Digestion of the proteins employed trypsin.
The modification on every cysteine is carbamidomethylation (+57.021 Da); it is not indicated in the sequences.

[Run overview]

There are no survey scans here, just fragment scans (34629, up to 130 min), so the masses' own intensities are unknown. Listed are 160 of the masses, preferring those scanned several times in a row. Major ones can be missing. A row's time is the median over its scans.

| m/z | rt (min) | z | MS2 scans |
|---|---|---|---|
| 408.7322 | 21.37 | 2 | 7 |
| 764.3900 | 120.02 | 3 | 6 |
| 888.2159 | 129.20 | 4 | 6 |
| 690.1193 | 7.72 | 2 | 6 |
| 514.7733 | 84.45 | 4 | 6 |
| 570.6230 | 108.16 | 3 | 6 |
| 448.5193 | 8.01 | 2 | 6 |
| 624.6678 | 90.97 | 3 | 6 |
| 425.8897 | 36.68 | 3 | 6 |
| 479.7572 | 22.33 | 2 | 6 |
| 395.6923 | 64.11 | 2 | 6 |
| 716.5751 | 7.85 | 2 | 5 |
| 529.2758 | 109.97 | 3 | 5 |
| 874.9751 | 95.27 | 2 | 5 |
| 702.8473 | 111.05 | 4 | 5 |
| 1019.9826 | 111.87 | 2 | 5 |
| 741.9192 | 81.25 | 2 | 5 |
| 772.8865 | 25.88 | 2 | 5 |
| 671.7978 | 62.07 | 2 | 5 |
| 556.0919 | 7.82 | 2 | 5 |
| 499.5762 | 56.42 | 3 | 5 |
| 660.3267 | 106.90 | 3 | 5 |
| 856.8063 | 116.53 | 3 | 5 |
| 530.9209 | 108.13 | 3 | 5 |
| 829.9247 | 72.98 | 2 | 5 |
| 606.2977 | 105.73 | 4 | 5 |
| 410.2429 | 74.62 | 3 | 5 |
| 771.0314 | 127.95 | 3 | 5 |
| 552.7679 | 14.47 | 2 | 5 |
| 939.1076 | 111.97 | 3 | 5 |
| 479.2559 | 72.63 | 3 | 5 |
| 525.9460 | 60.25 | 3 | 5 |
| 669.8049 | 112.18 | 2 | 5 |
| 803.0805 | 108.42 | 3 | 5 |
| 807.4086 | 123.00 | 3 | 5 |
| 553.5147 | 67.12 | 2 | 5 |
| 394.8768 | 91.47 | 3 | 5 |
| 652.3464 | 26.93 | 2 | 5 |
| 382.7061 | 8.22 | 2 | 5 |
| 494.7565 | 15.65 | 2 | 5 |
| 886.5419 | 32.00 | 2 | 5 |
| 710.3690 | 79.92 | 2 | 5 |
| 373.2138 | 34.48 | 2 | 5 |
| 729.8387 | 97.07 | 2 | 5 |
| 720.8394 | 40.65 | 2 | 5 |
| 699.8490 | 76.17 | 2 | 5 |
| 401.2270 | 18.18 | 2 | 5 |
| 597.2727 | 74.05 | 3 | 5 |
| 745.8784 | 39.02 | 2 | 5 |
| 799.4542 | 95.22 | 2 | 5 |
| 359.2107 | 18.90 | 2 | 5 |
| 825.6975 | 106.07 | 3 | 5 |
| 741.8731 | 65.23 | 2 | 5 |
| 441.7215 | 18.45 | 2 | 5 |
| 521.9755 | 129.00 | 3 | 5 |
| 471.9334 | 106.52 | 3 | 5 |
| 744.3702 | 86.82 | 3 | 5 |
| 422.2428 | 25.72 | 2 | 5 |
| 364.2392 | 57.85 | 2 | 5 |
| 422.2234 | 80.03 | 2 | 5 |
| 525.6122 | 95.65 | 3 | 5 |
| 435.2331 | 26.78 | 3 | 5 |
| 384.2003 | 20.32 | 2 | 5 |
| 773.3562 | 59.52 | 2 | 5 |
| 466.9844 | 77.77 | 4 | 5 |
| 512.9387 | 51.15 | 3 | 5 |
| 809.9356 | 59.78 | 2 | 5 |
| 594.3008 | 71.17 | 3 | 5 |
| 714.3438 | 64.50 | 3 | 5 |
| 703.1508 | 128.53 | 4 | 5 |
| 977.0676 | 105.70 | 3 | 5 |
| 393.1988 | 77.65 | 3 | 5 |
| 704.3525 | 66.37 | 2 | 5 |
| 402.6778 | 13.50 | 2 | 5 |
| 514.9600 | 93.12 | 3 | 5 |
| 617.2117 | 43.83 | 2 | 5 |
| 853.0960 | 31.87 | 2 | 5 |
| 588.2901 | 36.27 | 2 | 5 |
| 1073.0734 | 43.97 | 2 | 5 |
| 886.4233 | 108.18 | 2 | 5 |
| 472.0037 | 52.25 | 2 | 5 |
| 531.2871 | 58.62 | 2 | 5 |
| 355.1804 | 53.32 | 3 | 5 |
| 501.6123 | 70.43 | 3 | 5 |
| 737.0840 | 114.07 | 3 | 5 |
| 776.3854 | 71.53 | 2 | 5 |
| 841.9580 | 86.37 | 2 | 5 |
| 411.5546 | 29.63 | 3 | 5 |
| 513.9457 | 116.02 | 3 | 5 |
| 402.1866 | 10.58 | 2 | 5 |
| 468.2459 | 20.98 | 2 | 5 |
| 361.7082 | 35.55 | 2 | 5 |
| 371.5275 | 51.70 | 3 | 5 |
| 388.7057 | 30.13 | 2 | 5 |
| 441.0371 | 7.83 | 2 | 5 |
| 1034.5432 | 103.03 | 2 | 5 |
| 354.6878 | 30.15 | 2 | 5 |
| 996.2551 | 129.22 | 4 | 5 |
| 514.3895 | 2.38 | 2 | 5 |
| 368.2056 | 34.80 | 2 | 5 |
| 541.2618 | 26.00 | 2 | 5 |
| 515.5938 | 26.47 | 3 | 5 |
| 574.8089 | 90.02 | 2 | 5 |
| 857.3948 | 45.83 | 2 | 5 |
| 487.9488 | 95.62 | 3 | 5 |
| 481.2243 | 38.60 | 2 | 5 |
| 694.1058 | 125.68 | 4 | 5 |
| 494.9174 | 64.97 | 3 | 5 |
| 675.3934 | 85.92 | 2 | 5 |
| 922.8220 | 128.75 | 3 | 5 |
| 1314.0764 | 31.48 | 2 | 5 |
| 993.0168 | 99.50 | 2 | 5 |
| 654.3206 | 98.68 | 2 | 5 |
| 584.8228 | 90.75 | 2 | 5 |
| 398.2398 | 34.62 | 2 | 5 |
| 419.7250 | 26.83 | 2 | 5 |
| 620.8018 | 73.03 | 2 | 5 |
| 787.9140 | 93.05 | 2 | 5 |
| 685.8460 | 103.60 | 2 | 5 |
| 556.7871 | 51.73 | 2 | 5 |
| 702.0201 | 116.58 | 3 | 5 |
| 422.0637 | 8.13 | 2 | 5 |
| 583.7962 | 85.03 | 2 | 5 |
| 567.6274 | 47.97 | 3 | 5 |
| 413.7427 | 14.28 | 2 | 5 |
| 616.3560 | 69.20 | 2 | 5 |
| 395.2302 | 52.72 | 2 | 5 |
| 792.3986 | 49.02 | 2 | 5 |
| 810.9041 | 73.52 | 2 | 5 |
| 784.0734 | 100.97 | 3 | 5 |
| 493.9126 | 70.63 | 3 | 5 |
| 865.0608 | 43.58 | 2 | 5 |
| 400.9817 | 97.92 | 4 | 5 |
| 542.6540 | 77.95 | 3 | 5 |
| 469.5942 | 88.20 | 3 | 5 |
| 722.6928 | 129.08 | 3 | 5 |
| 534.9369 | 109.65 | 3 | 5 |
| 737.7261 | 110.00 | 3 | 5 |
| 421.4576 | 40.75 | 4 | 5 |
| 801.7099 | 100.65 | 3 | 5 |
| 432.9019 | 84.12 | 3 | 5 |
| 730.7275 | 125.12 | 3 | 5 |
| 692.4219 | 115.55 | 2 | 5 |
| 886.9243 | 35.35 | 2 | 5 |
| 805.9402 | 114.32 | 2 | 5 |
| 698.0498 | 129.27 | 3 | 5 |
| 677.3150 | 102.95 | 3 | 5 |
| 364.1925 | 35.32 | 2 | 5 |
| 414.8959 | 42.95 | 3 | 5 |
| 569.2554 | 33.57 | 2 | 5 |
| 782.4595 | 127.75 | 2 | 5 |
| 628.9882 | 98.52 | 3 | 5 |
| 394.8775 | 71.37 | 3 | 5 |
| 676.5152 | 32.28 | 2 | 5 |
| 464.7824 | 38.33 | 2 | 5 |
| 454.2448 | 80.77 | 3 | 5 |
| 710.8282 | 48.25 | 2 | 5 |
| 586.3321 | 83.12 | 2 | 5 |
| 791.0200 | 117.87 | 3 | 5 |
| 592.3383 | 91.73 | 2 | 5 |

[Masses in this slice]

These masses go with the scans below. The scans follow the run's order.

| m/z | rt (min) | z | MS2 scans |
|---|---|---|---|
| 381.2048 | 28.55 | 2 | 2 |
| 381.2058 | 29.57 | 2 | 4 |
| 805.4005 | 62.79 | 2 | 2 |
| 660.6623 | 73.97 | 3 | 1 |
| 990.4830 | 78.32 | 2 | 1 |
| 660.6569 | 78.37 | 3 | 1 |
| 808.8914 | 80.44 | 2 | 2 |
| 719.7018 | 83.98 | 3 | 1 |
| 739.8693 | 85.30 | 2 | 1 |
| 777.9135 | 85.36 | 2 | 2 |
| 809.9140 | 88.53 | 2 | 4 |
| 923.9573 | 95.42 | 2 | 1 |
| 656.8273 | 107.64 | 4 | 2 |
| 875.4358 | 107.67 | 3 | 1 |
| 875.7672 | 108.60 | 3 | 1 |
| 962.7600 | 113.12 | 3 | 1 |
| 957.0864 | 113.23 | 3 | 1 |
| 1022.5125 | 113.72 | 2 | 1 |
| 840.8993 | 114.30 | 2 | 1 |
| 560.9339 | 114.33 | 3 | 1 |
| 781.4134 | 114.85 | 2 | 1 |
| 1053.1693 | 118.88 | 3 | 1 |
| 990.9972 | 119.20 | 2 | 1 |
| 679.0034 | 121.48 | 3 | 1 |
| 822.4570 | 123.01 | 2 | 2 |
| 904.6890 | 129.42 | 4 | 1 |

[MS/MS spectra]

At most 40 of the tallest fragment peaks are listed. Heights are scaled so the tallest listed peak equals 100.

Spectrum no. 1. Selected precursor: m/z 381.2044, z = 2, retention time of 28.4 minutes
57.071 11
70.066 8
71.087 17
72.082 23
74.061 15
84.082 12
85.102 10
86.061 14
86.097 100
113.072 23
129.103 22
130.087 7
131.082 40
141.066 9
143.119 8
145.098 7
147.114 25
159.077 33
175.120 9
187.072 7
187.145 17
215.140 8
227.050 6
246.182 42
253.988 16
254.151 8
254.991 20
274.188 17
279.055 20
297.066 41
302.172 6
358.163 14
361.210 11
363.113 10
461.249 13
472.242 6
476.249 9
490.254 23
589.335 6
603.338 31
Top hit: TGLDEVK, probability 0.60
Assigned peaks:
ion	m/z
Imm-V	72.082
a1+	74.061
Imm-K-NH3	84.082
Imm-L/I	86.097
y1-H2O+	129.103
y1-NH3+	130.087
a2+	131.082
b2-H2O+	141.066
y1+	147.114
b2+	159.077
y2+	246.182
b3-H2O+	254.151
y5++	302.172
int. LDE	358.163
y4-H2O+	472.242
y4+	490.254
y5+	603.338

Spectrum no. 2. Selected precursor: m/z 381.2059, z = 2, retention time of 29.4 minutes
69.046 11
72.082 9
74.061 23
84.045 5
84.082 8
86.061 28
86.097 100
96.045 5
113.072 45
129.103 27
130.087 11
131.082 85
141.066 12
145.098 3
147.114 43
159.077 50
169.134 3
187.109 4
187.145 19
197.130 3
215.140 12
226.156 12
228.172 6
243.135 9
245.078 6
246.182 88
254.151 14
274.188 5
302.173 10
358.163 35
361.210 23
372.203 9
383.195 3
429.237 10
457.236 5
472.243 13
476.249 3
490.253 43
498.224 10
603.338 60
Top hit: TGLDEVK, probability 0.45; or TGLEDVK, probability 0.10
Assigned peaks, assuming the first:
ion	m/z
Imm-V	72.082
a1+	74.061
Imm-E-H2O	84.045
Imm-K-NH3	84.082
Imm-L/I	86.097
y1-H2O+	129.103
y1-NH3+	130.087
a2+	131.082
b2-H2O+	141.066
y1+	147.114
b2+	159.077
y2-H2O+	228.172
int. DE	245.078
y2+	246.182
b3-H2O+	254.151
y5++	302.173
int. LDE	358.163
precursor-H2O++	372.203
y4-H2O+	472.243
y4+	490.253
b5-H2O+	498.224
y5+	603.338

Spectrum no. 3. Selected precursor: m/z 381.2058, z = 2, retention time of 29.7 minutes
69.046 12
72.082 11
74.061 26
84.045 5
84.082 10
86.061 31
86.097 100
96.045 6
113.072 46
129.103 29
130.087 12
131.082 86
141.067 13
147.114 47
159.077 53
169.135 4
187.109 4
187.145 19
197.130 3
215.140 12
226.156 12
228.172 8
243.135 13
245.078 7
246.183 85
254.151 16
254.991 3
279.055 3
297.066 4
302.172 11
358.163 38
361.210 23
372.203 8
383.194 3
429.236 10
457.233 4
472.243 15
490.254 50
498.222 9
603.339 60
Top hit: TGLDEVK, probability 0.45; or TGLEDVK, probability 0.05
Assigned peaks, assuming the first:
ion	m/z
Imm-V	72.082
a1+	74.061
Imm-E-H2O	84.045
Imm-K-NH3	84.082
Imm-L/I	86.097
y1-H2O+	129.103
y1-NH3+	130.087
a2+	131.082
b2-H2O+	141.067
y1+	147.114
b2+	159.077
y2-H2O+	228.172
int. DE	245.078
y2+	246.183
b3-H2O+	254.151
y5++	302.172
int. LDE	358.163
precursor-H2O++	372.203
int. LDEV	457.233
y4-H2O+	472.243
y4+	490.254
b5-H2O+	498.222
y5+	603.339

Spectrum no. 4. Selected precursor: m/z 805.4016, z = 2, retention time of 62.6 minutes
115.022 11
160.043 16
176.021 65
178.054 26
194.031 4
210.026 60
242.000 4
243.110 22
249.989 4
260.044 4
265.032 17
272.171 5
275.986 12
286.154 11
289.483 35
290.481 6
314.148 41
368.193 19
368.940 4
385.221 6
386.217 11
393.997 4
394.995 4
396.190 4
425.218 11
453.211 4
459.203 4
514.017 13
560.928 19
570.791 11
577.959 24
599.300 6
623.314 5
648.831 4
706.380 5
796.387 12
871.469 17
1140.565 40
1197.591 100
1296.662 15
Top hit: AGNAVGPGDAETAINPR, probability 0.90
Assigned peaks:
ion	m/z
b3+	243.110
y2+	272.171
a4+	286.154
b4+	314.148
y3+	386.217
b5-NH3+	396.190
b6-NH3+	453.211
y11++	570.791
y12++	599.300
y13++	648.831
y8+	871.469
y11+	1140.565
y12+	1197.591
y13+	1296.662

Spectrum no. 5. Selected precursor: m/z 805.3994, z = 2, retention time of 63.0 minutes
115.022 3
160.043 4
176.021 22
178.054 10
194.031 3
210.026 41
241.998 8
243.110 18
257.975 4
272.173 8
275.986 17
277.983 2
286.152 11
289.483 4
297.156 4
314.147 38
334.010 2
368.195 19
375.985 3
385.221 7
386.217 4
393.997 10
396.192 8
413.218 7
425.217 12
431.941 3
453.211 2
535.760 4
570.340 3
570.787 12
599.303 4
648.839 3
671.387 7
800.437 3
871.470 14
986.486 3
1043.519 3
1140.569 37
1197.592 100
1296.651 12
Same precursor as scan 4 and at about the same time. Recurring here: that scan's y3+, y8+, y11+, y11++, y12+, y12++, y13+ and y13++.
Top hit: AGNAVGPGDAETAINPR, probability 0.99
Assigned peaks:
ion	m/z
b3+	243.110
y2+	272.173
a4+	286.152
b4+	314.147
a5+	385.221
y3+	386.217
b5-NH3+	396.192
b5+	413.218
b6-NH3+	453.211
y5+	570.340
y11++	570.787
y12++	599.303
y13++	648.839
y6+	671.387
y7+	800.437
y8+	871.470
y9+	986.486
y10+	1043.519
y11+	1140.569
y12+	1197.592
y13+	1296.651

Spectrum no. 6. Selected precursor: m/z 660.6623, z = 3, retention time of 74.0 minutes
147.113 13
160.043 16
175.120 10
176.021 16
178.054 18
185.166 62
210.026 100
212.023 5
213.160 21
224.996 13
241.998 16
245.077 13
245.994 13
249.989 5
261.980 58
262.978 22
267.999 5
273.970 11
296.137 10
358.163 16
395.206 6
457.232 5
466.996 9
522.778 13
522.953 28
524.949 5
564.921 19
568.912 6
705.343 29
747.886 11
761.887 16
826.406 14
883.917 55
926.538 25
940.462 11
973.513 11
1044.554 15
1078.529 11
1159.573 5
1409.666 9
Top hit: VLDEISYDAPDRNGTSVK picked at isotope +1, probability 0.99
Assigned peaks:
ion	m/z
y1+	147.113
a2+	185.166
b2+	213.160
int. LDE	358.163
b4+	457.232
y10++	522.778
y13++	705.343
y14++	761.887
y15++	826.406
y16++	883.917
y17++	940.462
y9+	973.513
y10+	1044.554
y11+	1159.573
y13+	1409.666

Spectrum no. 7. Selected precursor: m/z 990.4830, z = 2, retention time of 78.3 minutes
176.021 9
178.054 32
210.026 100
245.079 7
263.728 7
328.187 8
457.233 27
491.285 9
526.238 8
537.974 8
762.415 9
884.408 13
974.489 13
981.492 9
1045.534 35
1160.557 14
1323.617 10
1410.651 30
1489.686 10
Top hit: VLDEISYDAPDRN(+0.98)GTSVK, probability 0.99
Assigned peaks:
ion	m/z
int. DE	245.079
b3+	328.187
b4+	457.233
y5+	491.285
y7+	762.415
y16++	884.408
y9+	974.489
precursor-H2O++	981.492
y10+	1045.534
y11+	1160.557
y12+	1323.617
y13+	1410.651
b13+	1489.686

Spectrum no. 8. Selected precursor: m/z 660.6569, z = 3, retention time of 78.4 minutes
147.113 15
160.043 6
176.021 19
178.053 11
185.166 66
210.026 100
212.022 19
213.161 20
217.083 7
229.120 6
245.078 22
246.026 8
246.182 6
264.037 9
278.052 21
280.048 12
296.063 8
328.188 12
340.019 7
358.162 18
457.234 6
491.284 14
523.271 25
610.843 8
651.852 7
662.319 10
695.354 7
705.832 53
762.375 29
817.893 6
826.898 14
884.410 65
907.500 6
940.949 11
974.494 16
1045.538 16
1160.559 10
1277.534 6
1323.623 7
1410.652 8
The same neutral mass as scan 7, at another charge and at about the same time. Shared peaks include that scan's b4+, y5+, y9+, y10+, y11+, y12+, y13+ and y16++.
Top hit: VLDEISYDAPDRN(+0.98)GTSVK, probability 0.98
Assigned peaks:
ion	m/z
y1+	147.113
a2+	185.166
b2+	213.161
int. DE-CO	217.083
int. LD	229.120
int. DE	245.078
y2+	246.182
b3+	328.188
int. LDE	358.162
b4+	457.234
y5+	491.284
y10++	523.271
y12++	662.319
y13++	705.832
y14++	762.375
y15-H2O++	817.893
y15++	826.898
y16++	884.410
y17++	940.949
y9+	974.494
y10+	1045.538
y11+	1160.559
y12+	1323.623
y13+	1410.652

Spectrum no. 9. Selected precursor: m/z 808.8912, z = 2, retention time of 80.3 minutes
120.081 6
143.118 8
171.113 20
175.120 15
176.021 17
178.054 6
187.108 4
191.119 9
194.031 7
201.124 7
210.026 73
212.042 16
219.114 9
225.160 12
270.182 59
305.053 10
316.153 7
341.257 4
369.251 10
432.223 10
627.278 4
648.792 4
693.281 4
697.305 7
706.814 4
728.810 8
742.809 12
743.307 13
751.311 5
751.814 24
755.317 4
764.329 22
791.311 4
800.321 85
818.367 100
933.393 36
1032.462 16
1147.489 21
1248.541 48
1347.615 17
Top hit: GLVVTDVDPSSDAADR, probability 0.99
Assigned peaks:
ion	m/z
a2+	143.118
b2+	171.113
y1+	175.120
int. VT	201.124
b3+	270.182
int. VTD	316.153
a4+	341.257
b4+	369.251
y4+	432.223
y8+	818.367
y9+	933.393
y10+	1032.462
y11+	1147.489
y12+	1248.541
y13+	1347.615

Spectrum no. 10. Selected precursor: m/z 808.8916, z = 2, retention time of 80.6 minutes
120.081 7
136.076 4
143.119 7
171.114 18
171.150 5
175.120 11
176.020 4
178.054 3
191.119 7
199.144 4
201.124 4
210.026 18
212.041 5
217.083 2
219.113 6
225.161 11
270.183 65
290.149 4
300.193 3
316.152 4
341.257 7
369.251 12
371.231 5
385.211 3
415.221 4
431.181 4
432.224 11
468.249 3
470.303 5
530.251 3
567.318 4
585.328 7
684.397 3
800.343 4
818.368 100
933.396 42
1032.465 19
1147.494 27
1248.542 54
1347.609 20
Same precursor as scan 9 and at about the same time. Shared peaks include that scan's y1+, y4+, y8+, y9+, y10+, y11+, y12+ and y13+.
Top hit: GLVVTDVDPSSDAADR, probability 0.99
Assigned peaks:
ion	m/z
a2+	143.119
b2+	171.114
int. VV-CO	171.150
y1+	175.120
int. VV	199.144
int. VT	201.124
int. TD	217.083
b3+	270.183
y2+	290.149
int. VVT	300.193
int. VTD	316.152
a4+	341.257
b4+	369.251
int. VVTD	415.221
int. TDVD	431.181
y4+	432.224
b5+	470.303
b6-H2O+	567.318
b6+	585.328
b7+	684.397
y8+	818.368
y9+	933.396
y10+	1032.465
y11+	1147.494
y12+	1248.542
y13+	1347.609

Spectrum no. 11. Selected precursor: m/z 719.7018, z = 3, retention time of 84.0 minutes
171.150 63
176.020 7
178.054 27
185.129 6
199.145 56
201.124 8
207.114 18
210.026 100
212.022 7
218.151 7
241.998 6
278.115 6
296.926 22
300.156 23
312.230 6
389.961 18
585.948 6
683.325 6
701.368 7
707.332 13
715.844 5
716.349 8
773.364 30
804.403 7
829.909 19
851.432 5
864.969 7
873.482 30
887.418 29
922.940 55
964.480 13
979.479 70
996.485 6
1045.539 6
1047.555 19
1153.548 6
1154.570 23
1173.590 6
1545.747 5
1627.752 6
Top hit: VVIADIDQEQGDAAERDLAK picked at isotope +1, probability 0.99
Assigned peaks:
ion	m/z
a2+	171.150
int. IA	185.129
b2+	199.145
y2-NH3+	201.124
y2+	218.151
int. IAD	300.156
b3+	312.230
y13-NH3++	707.332
y13++	715.844
y13++ isotope	716.349
y14++	773.364
y15++	829.909
y8+	873.482
y16++	887.418
y17++	922.940
y18++	979.479
b19-H2O++	996.485
y10+	1045.539
y11+	1173.590

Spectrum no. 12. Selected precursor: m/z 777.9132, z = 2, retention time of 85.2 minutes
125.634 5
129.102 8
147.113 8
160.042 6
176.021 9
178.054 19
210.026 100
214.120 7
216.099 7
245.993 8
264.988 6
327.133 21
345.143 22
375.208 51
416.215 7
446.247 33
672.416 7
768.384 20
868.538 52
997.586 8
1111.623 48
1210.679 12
Top hit: AGSEVNEPVLLAPMK, probability 0.99
Assigned peaks:
ion	m/z
y1-H2O+	129.102
y1+	147.113
int. VN	214.120
b3+	216.099
b4-H2O+	327.133
b4+	345.143
y3+	375.208
y4+	446.247
y6+	672.416
y8+	868.538
y9+	997.586
y10+	1111.623
y11+	1210.679

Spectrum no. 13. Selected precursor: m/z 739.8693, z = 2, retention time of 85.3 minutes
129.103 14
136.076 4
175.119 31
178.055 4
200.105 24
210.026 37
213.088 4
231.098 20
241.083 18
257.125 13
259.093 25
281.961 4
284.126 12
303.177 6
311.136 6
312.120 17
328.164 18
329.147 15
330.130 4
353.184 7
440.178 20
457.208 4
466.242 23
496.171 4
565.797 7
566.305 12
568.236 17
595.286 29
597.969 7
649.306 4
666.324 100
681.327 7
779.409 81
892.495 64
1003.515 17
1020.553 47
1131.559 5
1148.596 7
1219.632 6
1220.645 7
Top hit: EEAQQLLAEYQR picked at isotope +1, probability 0.99
Assigned peaks:
ion	m/z
Imm-Y	136.076
y1+	175.119
int. AQ	200.105
a2+	231.098
b2-H2O+	241.083
int. QQ	257.125
b2+	259.093
y2+	303.177
int. EAQ-H2O	311.136
b3-H2O+	312.120
int. AQQ	328.164
int. EAQ	329.147
b3+	330.130
b4-H2O+	440.178
int. EAQQ	457.208
y3+	466.242
y9-H2O++	565.797
b5-H2O+	568.236
y4+	595.286
y5-NH3+	649.306
y5+	666.324
b6-H2O+	681.327
y6+	779.409
y7+	892.495
y8-NH3+	1003.515
y8+	1020.553
y9+	1148.596
y10+	1219.632
y10+ isotope	1220.645

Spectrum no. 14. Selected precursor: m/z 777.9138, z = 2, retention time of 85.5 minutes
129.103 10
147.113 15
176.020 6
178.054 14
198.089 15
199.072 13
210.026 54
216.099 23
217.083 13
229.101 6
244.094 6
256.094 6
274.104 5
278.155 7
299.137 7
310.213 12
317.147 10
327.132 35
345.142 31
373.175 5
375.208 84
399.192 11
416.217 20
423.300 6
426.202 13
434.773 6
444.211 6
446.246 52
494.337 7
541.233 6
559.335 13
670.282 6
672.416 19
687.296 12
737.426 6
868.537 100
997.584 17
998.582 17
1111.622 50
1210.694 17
Same precursor as scan 12 and at about the same time. Recurring here: scan 12's y1+, y3+, y4+, y6+, y8+, y9+, y10+ and y11+.
Top hit: AGSEVNEPVLLAPMK, probability 0.99
Assigned peaks:
ion	m/z
y1-H2O+	129.103
y1+	147.113
b3-H2O+	198.089
int. SE-H2O	199.072
b3+	216.099
int. SE	217.083
int. PM	229.101
int. NE	244.094
int. GSE-H2O	256.094
int. GSE	274.104
y2+	278.155
int. PVL	310.213
a4+	317.147
b4-H2O+	327.132
b4+	345.142
int. GSEV	373.175
y3+	375.208
a5+	416.217
int. PVLL	423.300
b5-H2O+	426.202
y8++	434.773
b5+	444.211
y4+	446.246
int. PVLLA	494.337
b6-NH3+	541.233
y5+	559.335
y6+	672.416
b7+	687.296
y8+	868.537
y9+	997.584
y9+ isotope	998.582
y10+	1111.622
y11+	1210.694

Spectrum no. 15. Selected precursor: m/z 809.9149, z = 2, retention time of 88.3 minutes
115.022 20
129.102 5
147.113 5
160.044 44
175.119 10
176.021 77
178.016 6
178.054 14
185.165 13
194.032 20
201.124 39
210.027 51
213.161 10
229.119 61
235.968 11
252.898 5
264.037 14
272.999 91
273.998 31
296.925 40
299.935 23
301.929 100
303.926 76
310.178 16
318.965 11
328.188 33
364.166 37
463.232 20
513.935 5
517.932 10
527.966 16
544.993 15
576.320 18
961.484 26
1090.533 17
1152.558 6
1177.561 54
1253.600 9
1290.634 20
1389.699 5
Top hit: EVVLSEGDNVLVGCK picked at isotope +1, probability 0.99
Assigned peaks:
ion	m/z
y1-H2O+	129.102
y1+	147.113
a2+	201.124
b2+	229.119
b3-H2O+	310.178
b3+	328.188
y3+	364.166
y4+	463.232
y5+	576.320
y9+	961.484
y10+	1090.533
y11+	1177.561
y12+	1290.634
y13+	1389.699

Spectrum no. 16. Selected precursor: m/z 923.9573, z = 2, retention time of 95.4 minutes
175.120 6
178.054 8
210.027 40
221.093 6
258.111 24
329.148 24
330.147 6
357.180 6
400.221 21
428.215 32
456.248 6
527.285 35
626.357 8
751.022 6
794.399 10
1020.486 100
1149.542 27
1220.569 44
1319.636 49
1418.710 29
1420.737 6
Top hit: AADAVVVAEPEPMEYVR picked at isotope +1, probability 0.99
Assigned peaks:
ion	m/z
y1+	175.120
b3+	258.111
b4+	329.148
int. ADAV	357.180
a5+	400.221
b5+	428.215
b6+	527.285
b7+	626.357
y6+	794.399
y8+	1020.486
y9+	1149.542
y10+	1220.569
y11+	1319.636
y12+	1418.710

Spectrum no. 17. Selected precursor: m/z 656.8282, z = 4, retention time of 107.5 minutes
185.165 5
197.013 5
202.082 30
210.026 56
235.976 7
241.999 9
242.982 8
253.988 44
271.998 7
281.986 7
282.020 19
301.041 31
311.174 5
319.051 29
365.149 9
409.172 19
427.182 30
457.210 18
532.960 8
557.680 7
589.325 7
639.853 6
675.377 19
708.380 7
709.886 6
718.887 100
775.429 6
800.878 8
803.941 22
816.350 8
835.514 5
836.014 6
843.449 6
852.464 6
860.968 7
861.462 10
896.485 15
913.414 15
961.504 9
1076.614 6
Top hit: SNYASYFANGISATTSGEKLEASKK, probability 0.90
Assigned peaks:
ion	m/z
b2+	202.082
b3+	365.149
y11++	589.325
y12++	639.853
y13++	675.377
y14-H2O++	709.886
y14++	718.887
y15++	775.429
y16++	803.941
y17-NH3++	852.464
y17++	860.968
y17++ isotope	861.462
y18++	896.485
y19-NH3++	961.504
y10+	1076.614

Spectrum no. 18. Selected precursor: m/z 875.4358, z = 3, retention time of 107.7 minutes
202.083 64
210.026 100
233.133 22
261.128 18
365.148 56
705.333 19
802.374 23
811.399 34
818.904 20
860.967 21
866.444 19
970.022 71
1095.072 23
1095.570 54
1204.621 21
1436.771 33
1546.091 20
Same neutral mass as scan 17, at another charge and at about the same time. Shared peaks include scan 17's b2+, b3+ and y17++.
Top hit: SNYASYFANGISATTSGEKLEASKK, probability 0.90
Assigned peaks:
ion	m/z
b2+	202.083
b3+	365.148
y17++	860.967
y19++	970.022
y21++	1095.072
y21++ isotope	1095.570
y14+	1436.771

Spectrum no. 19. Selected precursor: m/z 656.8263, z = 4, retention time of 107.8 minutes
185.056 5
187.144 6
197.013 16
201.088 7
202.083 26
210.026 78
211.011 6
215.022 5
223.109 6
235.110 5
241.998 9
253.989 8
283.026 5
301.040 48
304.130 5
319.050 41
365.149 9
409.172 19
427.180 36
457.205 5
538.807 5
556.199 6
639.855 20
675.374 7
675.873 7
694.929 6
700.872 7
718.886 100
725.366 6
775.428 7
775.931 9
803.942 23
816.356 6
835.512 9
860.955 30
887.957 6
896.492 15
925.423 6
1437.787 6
The same precursor as scan 17 and at about the same time. Recurring here: scan 17's b3+, y12++, y13++, y14++, y15++, y16++, y17++ and y18++.
Top hit: SNYASYFANGISATTSGEKLEASKK, probability 0.90
Assigned peaks:
ion	m/z
b2-NH3+	185.056
int. EA	201.088
b2+	202.083
int. YA	235.110
b3+	365.149
y10++	538.807
y12++	639.855
y13++	675.374
y13++ isotope	675.873
y14++	718.886
y15++	775.428
y15++ isotope	775.931
y16++	803.942
y17++	860.955
y18-NH3++	887.957
y18++	896.492

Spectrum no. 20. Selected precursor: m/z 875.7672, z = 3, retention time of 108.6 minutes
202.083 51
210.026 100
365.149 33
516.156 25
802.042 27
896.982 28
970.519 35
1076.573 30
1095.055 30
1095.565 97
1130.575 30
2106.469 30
Top hit: SNYASYFANGISATTSGEKLEASKK picked at isotope +1, probability 0.60
Assigned peaks:
ion	m/z
b2+	202.083
b3+	365.149
y10+	1076.573
y21++	1095.055
y21++ isotope	1095.565
y22++	1130.575

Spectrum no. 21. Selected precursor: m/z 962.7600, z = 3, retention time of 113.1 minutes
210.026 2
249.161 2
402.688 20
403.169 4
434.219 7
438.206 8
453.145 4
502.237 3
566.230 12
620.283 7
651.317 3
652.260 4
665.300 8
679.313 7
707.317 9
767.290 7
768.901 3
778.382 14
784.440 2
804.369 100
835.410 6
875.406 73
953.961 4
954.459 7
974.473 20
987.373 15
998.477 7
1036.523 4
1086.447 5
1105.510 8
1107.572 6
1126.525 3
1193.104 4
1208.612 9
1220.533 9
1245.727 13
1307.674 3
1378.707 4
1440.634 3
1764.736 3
Top hit: IYCELVGYGATSDGYDM(+15.99)VAPSGEGAMR picked at isotope +1, probability 0.90
Assigned peaks:
ion	m/z
a2+	249.161
y8++	402.688
int. CEL	403.169
y4+	434.219
y9++	438.206
int. YCE	453.145
int. CELV	502.237
b4+	566.230
y6+	620.283
a5+	651.317
b5+	679.313
y7+	707.317
b6+	778.382
y8+	804.369
b7+	835.410
y9+	875.406
y10+	974.473
b10+	1126.525
b16+	1764.736

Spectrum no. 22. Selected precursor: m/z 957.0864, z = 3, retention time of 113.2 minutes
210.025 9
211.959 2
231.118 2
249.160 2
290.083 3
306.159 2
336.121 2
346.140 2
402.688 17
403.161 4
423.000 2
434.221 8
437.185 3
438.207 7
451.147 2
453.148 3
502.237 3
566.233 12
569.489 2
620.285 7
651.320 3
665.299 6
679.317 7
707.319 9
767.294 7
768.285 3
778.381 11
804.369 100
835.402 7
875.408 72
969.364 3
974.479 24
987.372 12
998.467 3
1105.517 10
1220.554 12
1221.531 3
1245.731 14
Top hit: IYCELVGYGATSDGYDMVAPSGEGAMR, probability 0.99
Assigned peaks:
ion	m/z
int. MV	231.118
a2+	249.160
int. CE	290.083
y2+	306.159
int. DGY	336.121
y8++	402.688
y4+	434.221
b3+	437.185
y9++	438.207
int. DGYD	451.147
int. YCE	453.148
int. CELV	502.237
b4+	566.233
y6+	620.285
a5+	651.320
b5+	679.317
y7+	707.319
b6+	778.381
y8+	804.369
b7+	835.402
y9+	875.408
y10+	974.479
b8+	998.467
y11+	1105.517
y12+	1220.554

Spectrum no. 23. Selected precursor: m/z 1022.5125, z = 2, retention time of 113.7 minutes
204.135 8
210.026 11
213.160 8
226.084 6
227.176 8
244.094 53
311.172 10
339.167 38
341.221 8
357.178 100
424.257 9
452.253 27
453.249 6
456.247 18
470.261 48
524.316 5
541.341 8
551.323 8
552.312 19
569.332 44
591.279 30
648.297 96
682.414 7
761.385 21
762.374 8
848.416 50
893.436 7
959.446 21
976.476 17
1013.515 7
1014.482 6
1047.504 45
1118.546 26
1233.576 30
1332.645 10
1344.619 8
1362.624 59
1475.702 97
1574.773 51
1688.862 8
Top hit: ENLLVIEDAAQSIGGSQDGK, probability 0.99
Assigned peaks:
ion	m/z
y2+	204.135
int. LV	213.160
b2-H2O+	226.084
int. LL	227.176
b2+	244.094
b3-H2O+	339.167
int. NLL	341.221
b3+	357.178
b4-H2O+	452.253
b4+	470.261
b5-H2O+	551.323
b5-NH3+	552.312
b5+	569.332
y6+	591.279
y7+	648.297
b6+	682.414
y8+	761.385
y9+	848.416
y10-NH3+	959.446
y10+	976.476
precursor-H2O++	1013.515
y11+	1047.504
y12+	1118.546
y13+	1233.576
y14-H2O+	1344.619
y14+	1362.624
y15+	1475.702
y16+	1574.773

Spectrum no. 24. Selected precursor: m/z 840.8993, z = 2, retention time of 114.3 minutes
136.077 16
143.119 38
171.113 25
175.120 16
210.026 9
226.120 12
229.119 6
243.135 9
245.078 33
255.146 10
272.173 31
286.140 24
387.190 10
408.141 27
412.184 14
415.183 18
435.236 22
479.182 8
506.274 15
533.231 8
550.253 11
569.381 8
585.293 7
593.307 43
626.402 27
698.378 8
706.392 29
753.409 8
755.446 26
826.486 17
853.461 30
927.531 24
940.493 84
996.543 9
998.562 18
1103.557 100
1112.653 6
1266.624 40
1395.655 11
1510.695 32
Top hit: AVDEYYSFLSAYPR, probability 0.99
Assigned peaks:
ion	m/z
Imm-Y	136.077
a2+	143.119
b2+	171.113
y1+	175.120
int. DE	245.078
y2-NH3+	255.146
y2+	272.173
b3+	286.140
a4+	387.190
int. DEY	408.141
b4+	415.183
y3+	435.236
y4+	506.274
y5+	593.307
y6+	706.392
y7+	853.461
y8+	940.493
y9+	1103.557
y10+	1266.624
y11+	1395.655
y12+	1510.695

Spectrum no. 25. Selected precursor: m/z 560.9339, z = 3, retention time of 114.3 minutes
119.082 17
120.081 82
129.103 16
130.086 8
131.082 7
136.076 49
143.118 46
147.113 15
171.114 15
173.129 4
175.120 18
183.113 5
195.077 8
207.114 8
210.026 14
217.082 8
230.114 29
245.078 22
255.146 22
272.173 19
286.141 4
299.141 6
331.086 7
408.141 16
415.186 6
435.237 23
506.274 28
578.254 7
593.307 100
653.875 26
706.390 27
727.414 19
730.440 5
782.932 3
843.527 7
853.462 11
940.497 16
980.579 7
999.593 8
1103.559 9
The same neutral mass as scan 24, in a different charge state and at about the same time. Shared peaks include that scan's y2+, y3+, y4+, y5+, y6+, y7+, y8+ and y9+.
Top hit: AVDEYYSFLSAYPR, probability 0.99
Assigned peaks:
ion	m/z
Imm-F	120.081
Imm-Y	136.076
a2+	143.118
b2+	171.114
y1+	175.120
int. DE-CO	217.082
int. DE	245.078
y2-NH3+	255.146
y2+	272.173
b3+	286.141
int. DEY	408.141
b4+	415.186
y3+	435.237
y4+	506.274
b5+	578.254
y5+	593.307
y6+	706.390
y7+	853.462
y8+	940.497
y9+	1103.559

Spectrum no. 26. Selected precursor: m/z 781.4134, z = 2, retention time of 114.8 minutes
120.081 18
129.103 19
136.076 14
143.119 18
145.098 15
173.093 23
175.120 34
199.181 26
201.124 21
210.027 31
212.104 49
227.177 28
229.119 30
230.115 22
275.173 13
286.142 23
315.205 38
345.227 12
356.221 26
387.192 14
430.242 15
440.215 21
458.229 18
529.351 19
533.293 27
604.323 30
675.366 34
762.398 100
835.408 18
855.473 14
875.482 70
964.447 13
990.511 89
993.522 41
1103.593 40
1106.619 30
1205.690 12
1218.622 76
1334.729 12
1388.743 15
Top hit: ATGLDLDLSAAGMGLR picked at isotope +1, probability 0.90
Assigned peaks:
ion	m/z
a2+	145.098
b2+	173.093
y1+	175.120
int. LS	201.124
b3-H2O+	212.104
int. LD	229.119
b3+	230.115
int. GLD	286.142
y3+	345.227
int. TGLD	387.192
b5-H2O+	440.215
b5+	458.229
y5+	533.293
y6+	604.323
y7+	675.366
y8+	762.398
y9+	875.482
y10+	990.511
y11+	1103.593
y12+	1218.622
y14+	1388.743

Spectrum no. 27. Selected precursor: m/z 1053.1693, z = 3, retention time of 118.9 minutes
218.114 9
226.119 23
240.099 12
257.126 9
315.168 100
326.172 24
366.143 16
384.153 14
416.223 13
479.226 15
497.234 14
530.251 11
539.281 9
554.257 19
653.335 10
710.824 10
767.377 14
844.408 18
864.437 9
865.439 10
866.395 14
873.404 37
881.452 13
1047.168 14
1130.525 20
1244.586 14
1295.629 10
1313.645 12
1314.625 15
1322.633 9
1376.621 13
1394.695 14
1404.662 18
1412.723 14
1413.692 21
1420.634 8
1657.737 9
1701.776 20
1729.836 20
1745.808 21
Top hit: QQGSLGVDIGASAEVPVEPALDAAPTTETPQA with a potassium ion in place of a proton (+37.956 Da) (unlocalised), probability 0.40
Assigned peaks:
ion	m/z
y2+	218.114
int. PQ	226.119
b2-NH3+	240.099
b2+	257.126
y3+	315.168
int. EVP	326.172
b4-NH3+	384.153
b5-NH3+	497.234
int. PTTET	530.251
b6-NH3+	554.257
b7-NH3+	653.335
b8-H2O+	767.377
y8+	844.408
precursor-H2O+++	1047.168
b14-H2O+	1295.629
b14+	1313.645
b15-H2O+	1394.695
b15+	1412.723
y14+	1420.634
y17+	1745.808

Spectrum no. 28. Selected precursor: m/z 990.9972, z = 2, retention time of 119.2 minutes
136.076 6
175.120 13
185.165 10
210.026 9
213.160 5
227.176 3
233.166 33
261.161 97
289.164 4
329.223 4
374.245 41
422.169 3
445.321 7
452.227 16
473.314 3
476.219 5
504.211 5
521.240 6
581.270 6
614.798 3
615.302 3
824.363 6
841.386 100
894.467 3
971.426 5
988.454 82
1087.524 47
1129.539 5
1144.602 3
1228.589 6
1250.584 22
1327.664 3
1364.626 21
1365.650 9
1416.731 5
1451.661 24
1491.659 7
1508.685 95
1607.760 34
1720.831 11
Top hit: FLLVGSNYVFPYEYNR, probability 0.99
Assigned peaks:
ion	m/z
Imm-Y	136.076
y1+	175.120
int. LV-CO	185.165
int. LV	213.160
int. LL	227.176
a2+	233.166
b2+	261.161
y2+	289.164
b3+	374.245
int. GSNY	422.169
a4+	445.321
y3+	452.227
b4+	473.314
y4+	581.270
y6-NH3+	824.363
y6+	841.386
b8+	894.467
y7-NH3+	971.426
y7+	988.454
y8+	1087.524
y9+	1250.584
y10+	1364.626
y11+	1451.661
y12-NH3+	1491.659
y12+	1508.685
y13+	1607.760
y14+	1720.831

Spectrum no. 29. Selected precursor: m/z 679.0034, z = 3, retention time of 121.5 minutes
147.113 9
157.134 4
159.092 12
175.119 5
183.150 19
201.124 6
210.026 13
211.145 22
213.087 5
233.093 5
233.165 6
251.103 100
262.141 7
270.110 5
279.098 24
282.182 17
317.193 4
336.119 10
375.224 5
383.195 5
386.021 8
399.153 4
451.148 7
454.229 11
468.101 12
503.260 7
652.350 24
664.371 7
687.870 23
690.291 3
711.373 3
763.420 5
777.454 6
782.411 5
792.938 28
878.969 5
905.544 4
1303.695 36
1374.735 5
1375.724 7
Top hit: DYGDPLAPDADKLAAFLDK, probability 0.99
Assigned peaks:
ion	m/z
y1+	147.113
int. PL-CO	183.150
int. PL	211.145
int. DP	213.087
a2+	251.103
y2+	262.141
int. GDP	270.110
b2+	279.098
int. PLA	282.182
b3+	336.119
y3+	375.224
int. GDPL	383.195
int. PDAD	399.153
b4+	451.148
y12++	652.350
y6+	664.371
y13++	687.870
y7+	777.454
y15++	792.938
y17++	878.969
y8+	905.544
y12+	1303.695
y13+	1374.735

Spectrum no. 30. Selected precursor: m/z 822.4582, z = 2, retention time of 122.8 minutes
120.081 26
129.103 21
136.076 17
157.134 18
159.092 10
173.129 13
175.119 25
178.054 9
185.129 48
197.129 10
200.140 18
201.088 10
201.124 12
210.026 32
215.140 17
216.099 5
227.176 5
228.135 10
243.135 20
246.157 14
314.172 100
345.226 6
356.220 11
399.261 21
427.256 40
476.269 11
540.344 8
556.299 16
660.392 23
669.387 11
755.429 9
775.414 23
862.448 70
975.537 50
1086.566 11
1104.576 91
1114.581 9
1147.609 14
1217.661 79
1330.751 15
Top hit: LAEIIELSDALMVAR, probability 0.99
Assigned peaks:
ion	m/z
a2+	157.134
int. LS-CO	173.129
y1+	175.119
b2+	185.129
int. AE	201.088
int. LS	201.124
int. EI-CO	215.140
int. II	227.176
int. EI	243.135
y2+	246.157
b3+	314.172
y3+	345.226
int. EII	356.220
a4+	399.261
b4+	427.256
y4+	476.269
b5+	540.344
y6+	660.392
b6+	669.387
y7+	775.414
y8+	862.448
y9+	975.537
y10-H2O+	1086.566
y10+	1104.576
y11+	1217.661
y12+	1330.751

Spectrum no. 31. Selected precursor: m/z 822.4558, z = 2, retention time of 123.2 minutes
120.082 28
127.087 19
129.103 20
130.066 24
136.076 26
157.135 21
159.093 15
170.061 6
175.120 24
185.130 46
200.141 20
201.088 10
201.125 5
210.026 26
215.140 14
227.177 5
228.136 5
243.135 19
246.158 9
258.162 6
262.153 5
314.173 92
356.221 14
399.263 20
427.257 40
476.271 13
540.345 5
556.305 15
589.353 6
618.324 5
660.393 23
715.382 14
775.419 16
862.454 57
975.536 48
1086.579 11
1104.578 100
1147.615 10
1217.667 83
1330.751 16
The same precursor as scan 30 and at about the same time. The peaks in common include scan 30's y4+, y6+, y7+, y8+, y9+, y10+, y11+ and y12+.
Top hit: LAEIIELSDALMVAR, probability 0.99
Assigned peaks:
ion	m/z
a2+	157.135
y1+	175.120
b2+	185.130
int. AE	201.088
int. LS	201.125
int. EI-CO	215.140
int. II	227.177
int. EI	243.135
y2+	246.158
b3+	314.173
int. EII	356.221
a4+	399.263
b4+	427.257
y4+	476.271
b5+	540.345
y5+	589.353
y6+	660.393
y7+	775.419
y8+	862.454
y9+	975.536
y10-H2O+	1086.579
y10+	1104.578
y11+	1217.667
y12+	1330.751

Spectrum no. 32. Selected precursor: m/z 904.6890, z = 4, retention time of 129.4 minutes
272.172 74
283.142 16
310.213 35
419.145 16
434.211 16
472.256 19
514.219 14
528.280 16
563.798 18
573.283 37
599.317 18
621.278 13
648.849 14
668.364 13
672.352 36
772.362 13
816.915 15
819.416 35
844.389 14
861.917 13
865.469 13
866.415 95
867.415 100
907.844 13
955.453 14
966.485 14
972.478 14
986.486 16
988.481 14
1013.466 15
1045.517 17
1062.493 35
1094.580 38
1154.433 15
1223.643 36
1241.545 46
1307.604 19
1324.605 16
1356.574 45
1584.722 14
Top hit: GIPVLVDGSQSAVHMPVDVQDLDCDFFVMTGHK picked at isotope +2, probability 0.90
Assigned peaks:
ion	m/z
int. IPV	310.213
y5+	573.283
y10++	621.278
y6+	672.352
y7+	819.416
y8+	966.485
y17++	1013.466
y10+	1241.545
b25++	1324.605
y11+	1356.574

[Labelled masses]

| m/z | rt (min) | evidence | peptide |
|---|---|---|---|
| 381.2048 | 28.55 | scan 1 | TGLDEVK (uncertain) |
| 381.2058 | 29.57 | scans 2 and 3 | TGLDEVK (only a guess) |
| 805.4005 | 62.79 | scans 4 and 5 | AGNAVGPGDAETAINPR |
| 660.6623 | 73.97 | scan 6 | VLDEISYDAPDRNGTSVK picked at isotope +1 |
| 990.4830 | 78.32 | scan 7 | VLDEISYDAPDRN(+0.98)GTSVK |
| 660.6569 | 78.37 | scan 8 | VLDEISYDAPDRN(+0.98)GTSVK |
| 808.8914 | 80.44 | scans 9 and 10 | GLVVTDVDPSSDAADR |
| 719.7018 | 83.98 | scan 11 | VVIADIDQEQGDAAERDLAK picked at isotope +1 |
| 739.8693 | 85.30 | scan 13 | EEAQQLLAEYQR picked at isotope +1 |
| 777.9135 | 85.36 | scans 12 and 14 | AGSEVNEPVLLAPMK |
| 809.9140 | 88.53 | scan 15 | EVVLSEGDNVLVGCK picked at isotope +1 |
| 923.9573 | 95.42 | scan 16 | AADAVVVAEPEPMEYVR picked at isotope +1 |
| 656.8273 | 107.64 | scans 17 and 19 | SNYASYFANGISATTSGEKLEASKK |
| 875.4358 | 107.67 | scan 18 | SNYASYFANGISATTSGEKLEASKK |
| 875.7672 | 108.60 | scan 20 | SNYASYFANGISATTSGEKLEASKK picked at isotope +1 (uncertain) |
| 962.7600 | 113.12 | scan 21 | IYCELVGYGATSDGYDM(+15.99)VAPSGEGAMR picked at isotope +1 |
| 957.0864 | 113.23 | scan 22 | IYCELVGYGATSDGYDMVAPSGEGAMR |
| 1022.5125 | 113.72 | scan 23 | ENLLVIEDAAQSIGGSQDGK |
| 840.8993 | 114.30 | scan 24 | AVDEYYSFLSAYPR |
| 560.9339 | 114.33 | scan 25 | AVDEYYSFLSAYPR |
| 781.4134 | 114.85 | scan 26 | ATGLDLDLSAAGMGLR picked at isotope +1 |
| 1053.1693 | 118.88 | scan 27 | QQGSLGVDIGASAEVPVEPALDAAPTTETPQA + a potassium ion in place of a proton (+37.956 Da) (site open) (only a guess) |
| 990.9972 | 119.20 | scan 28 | FLLVGSNYVFPYEYNR |
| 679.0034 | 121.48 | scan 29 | DYGDPLAPDADKLAAFLDK |
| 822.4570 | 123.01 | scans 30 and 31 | LAEIIELSDALMVAR |
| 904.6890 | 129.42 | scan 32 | GIPVLVDGSQSAVHMPVDVQDLDCDFFVMTGHK picked at isotope +2 |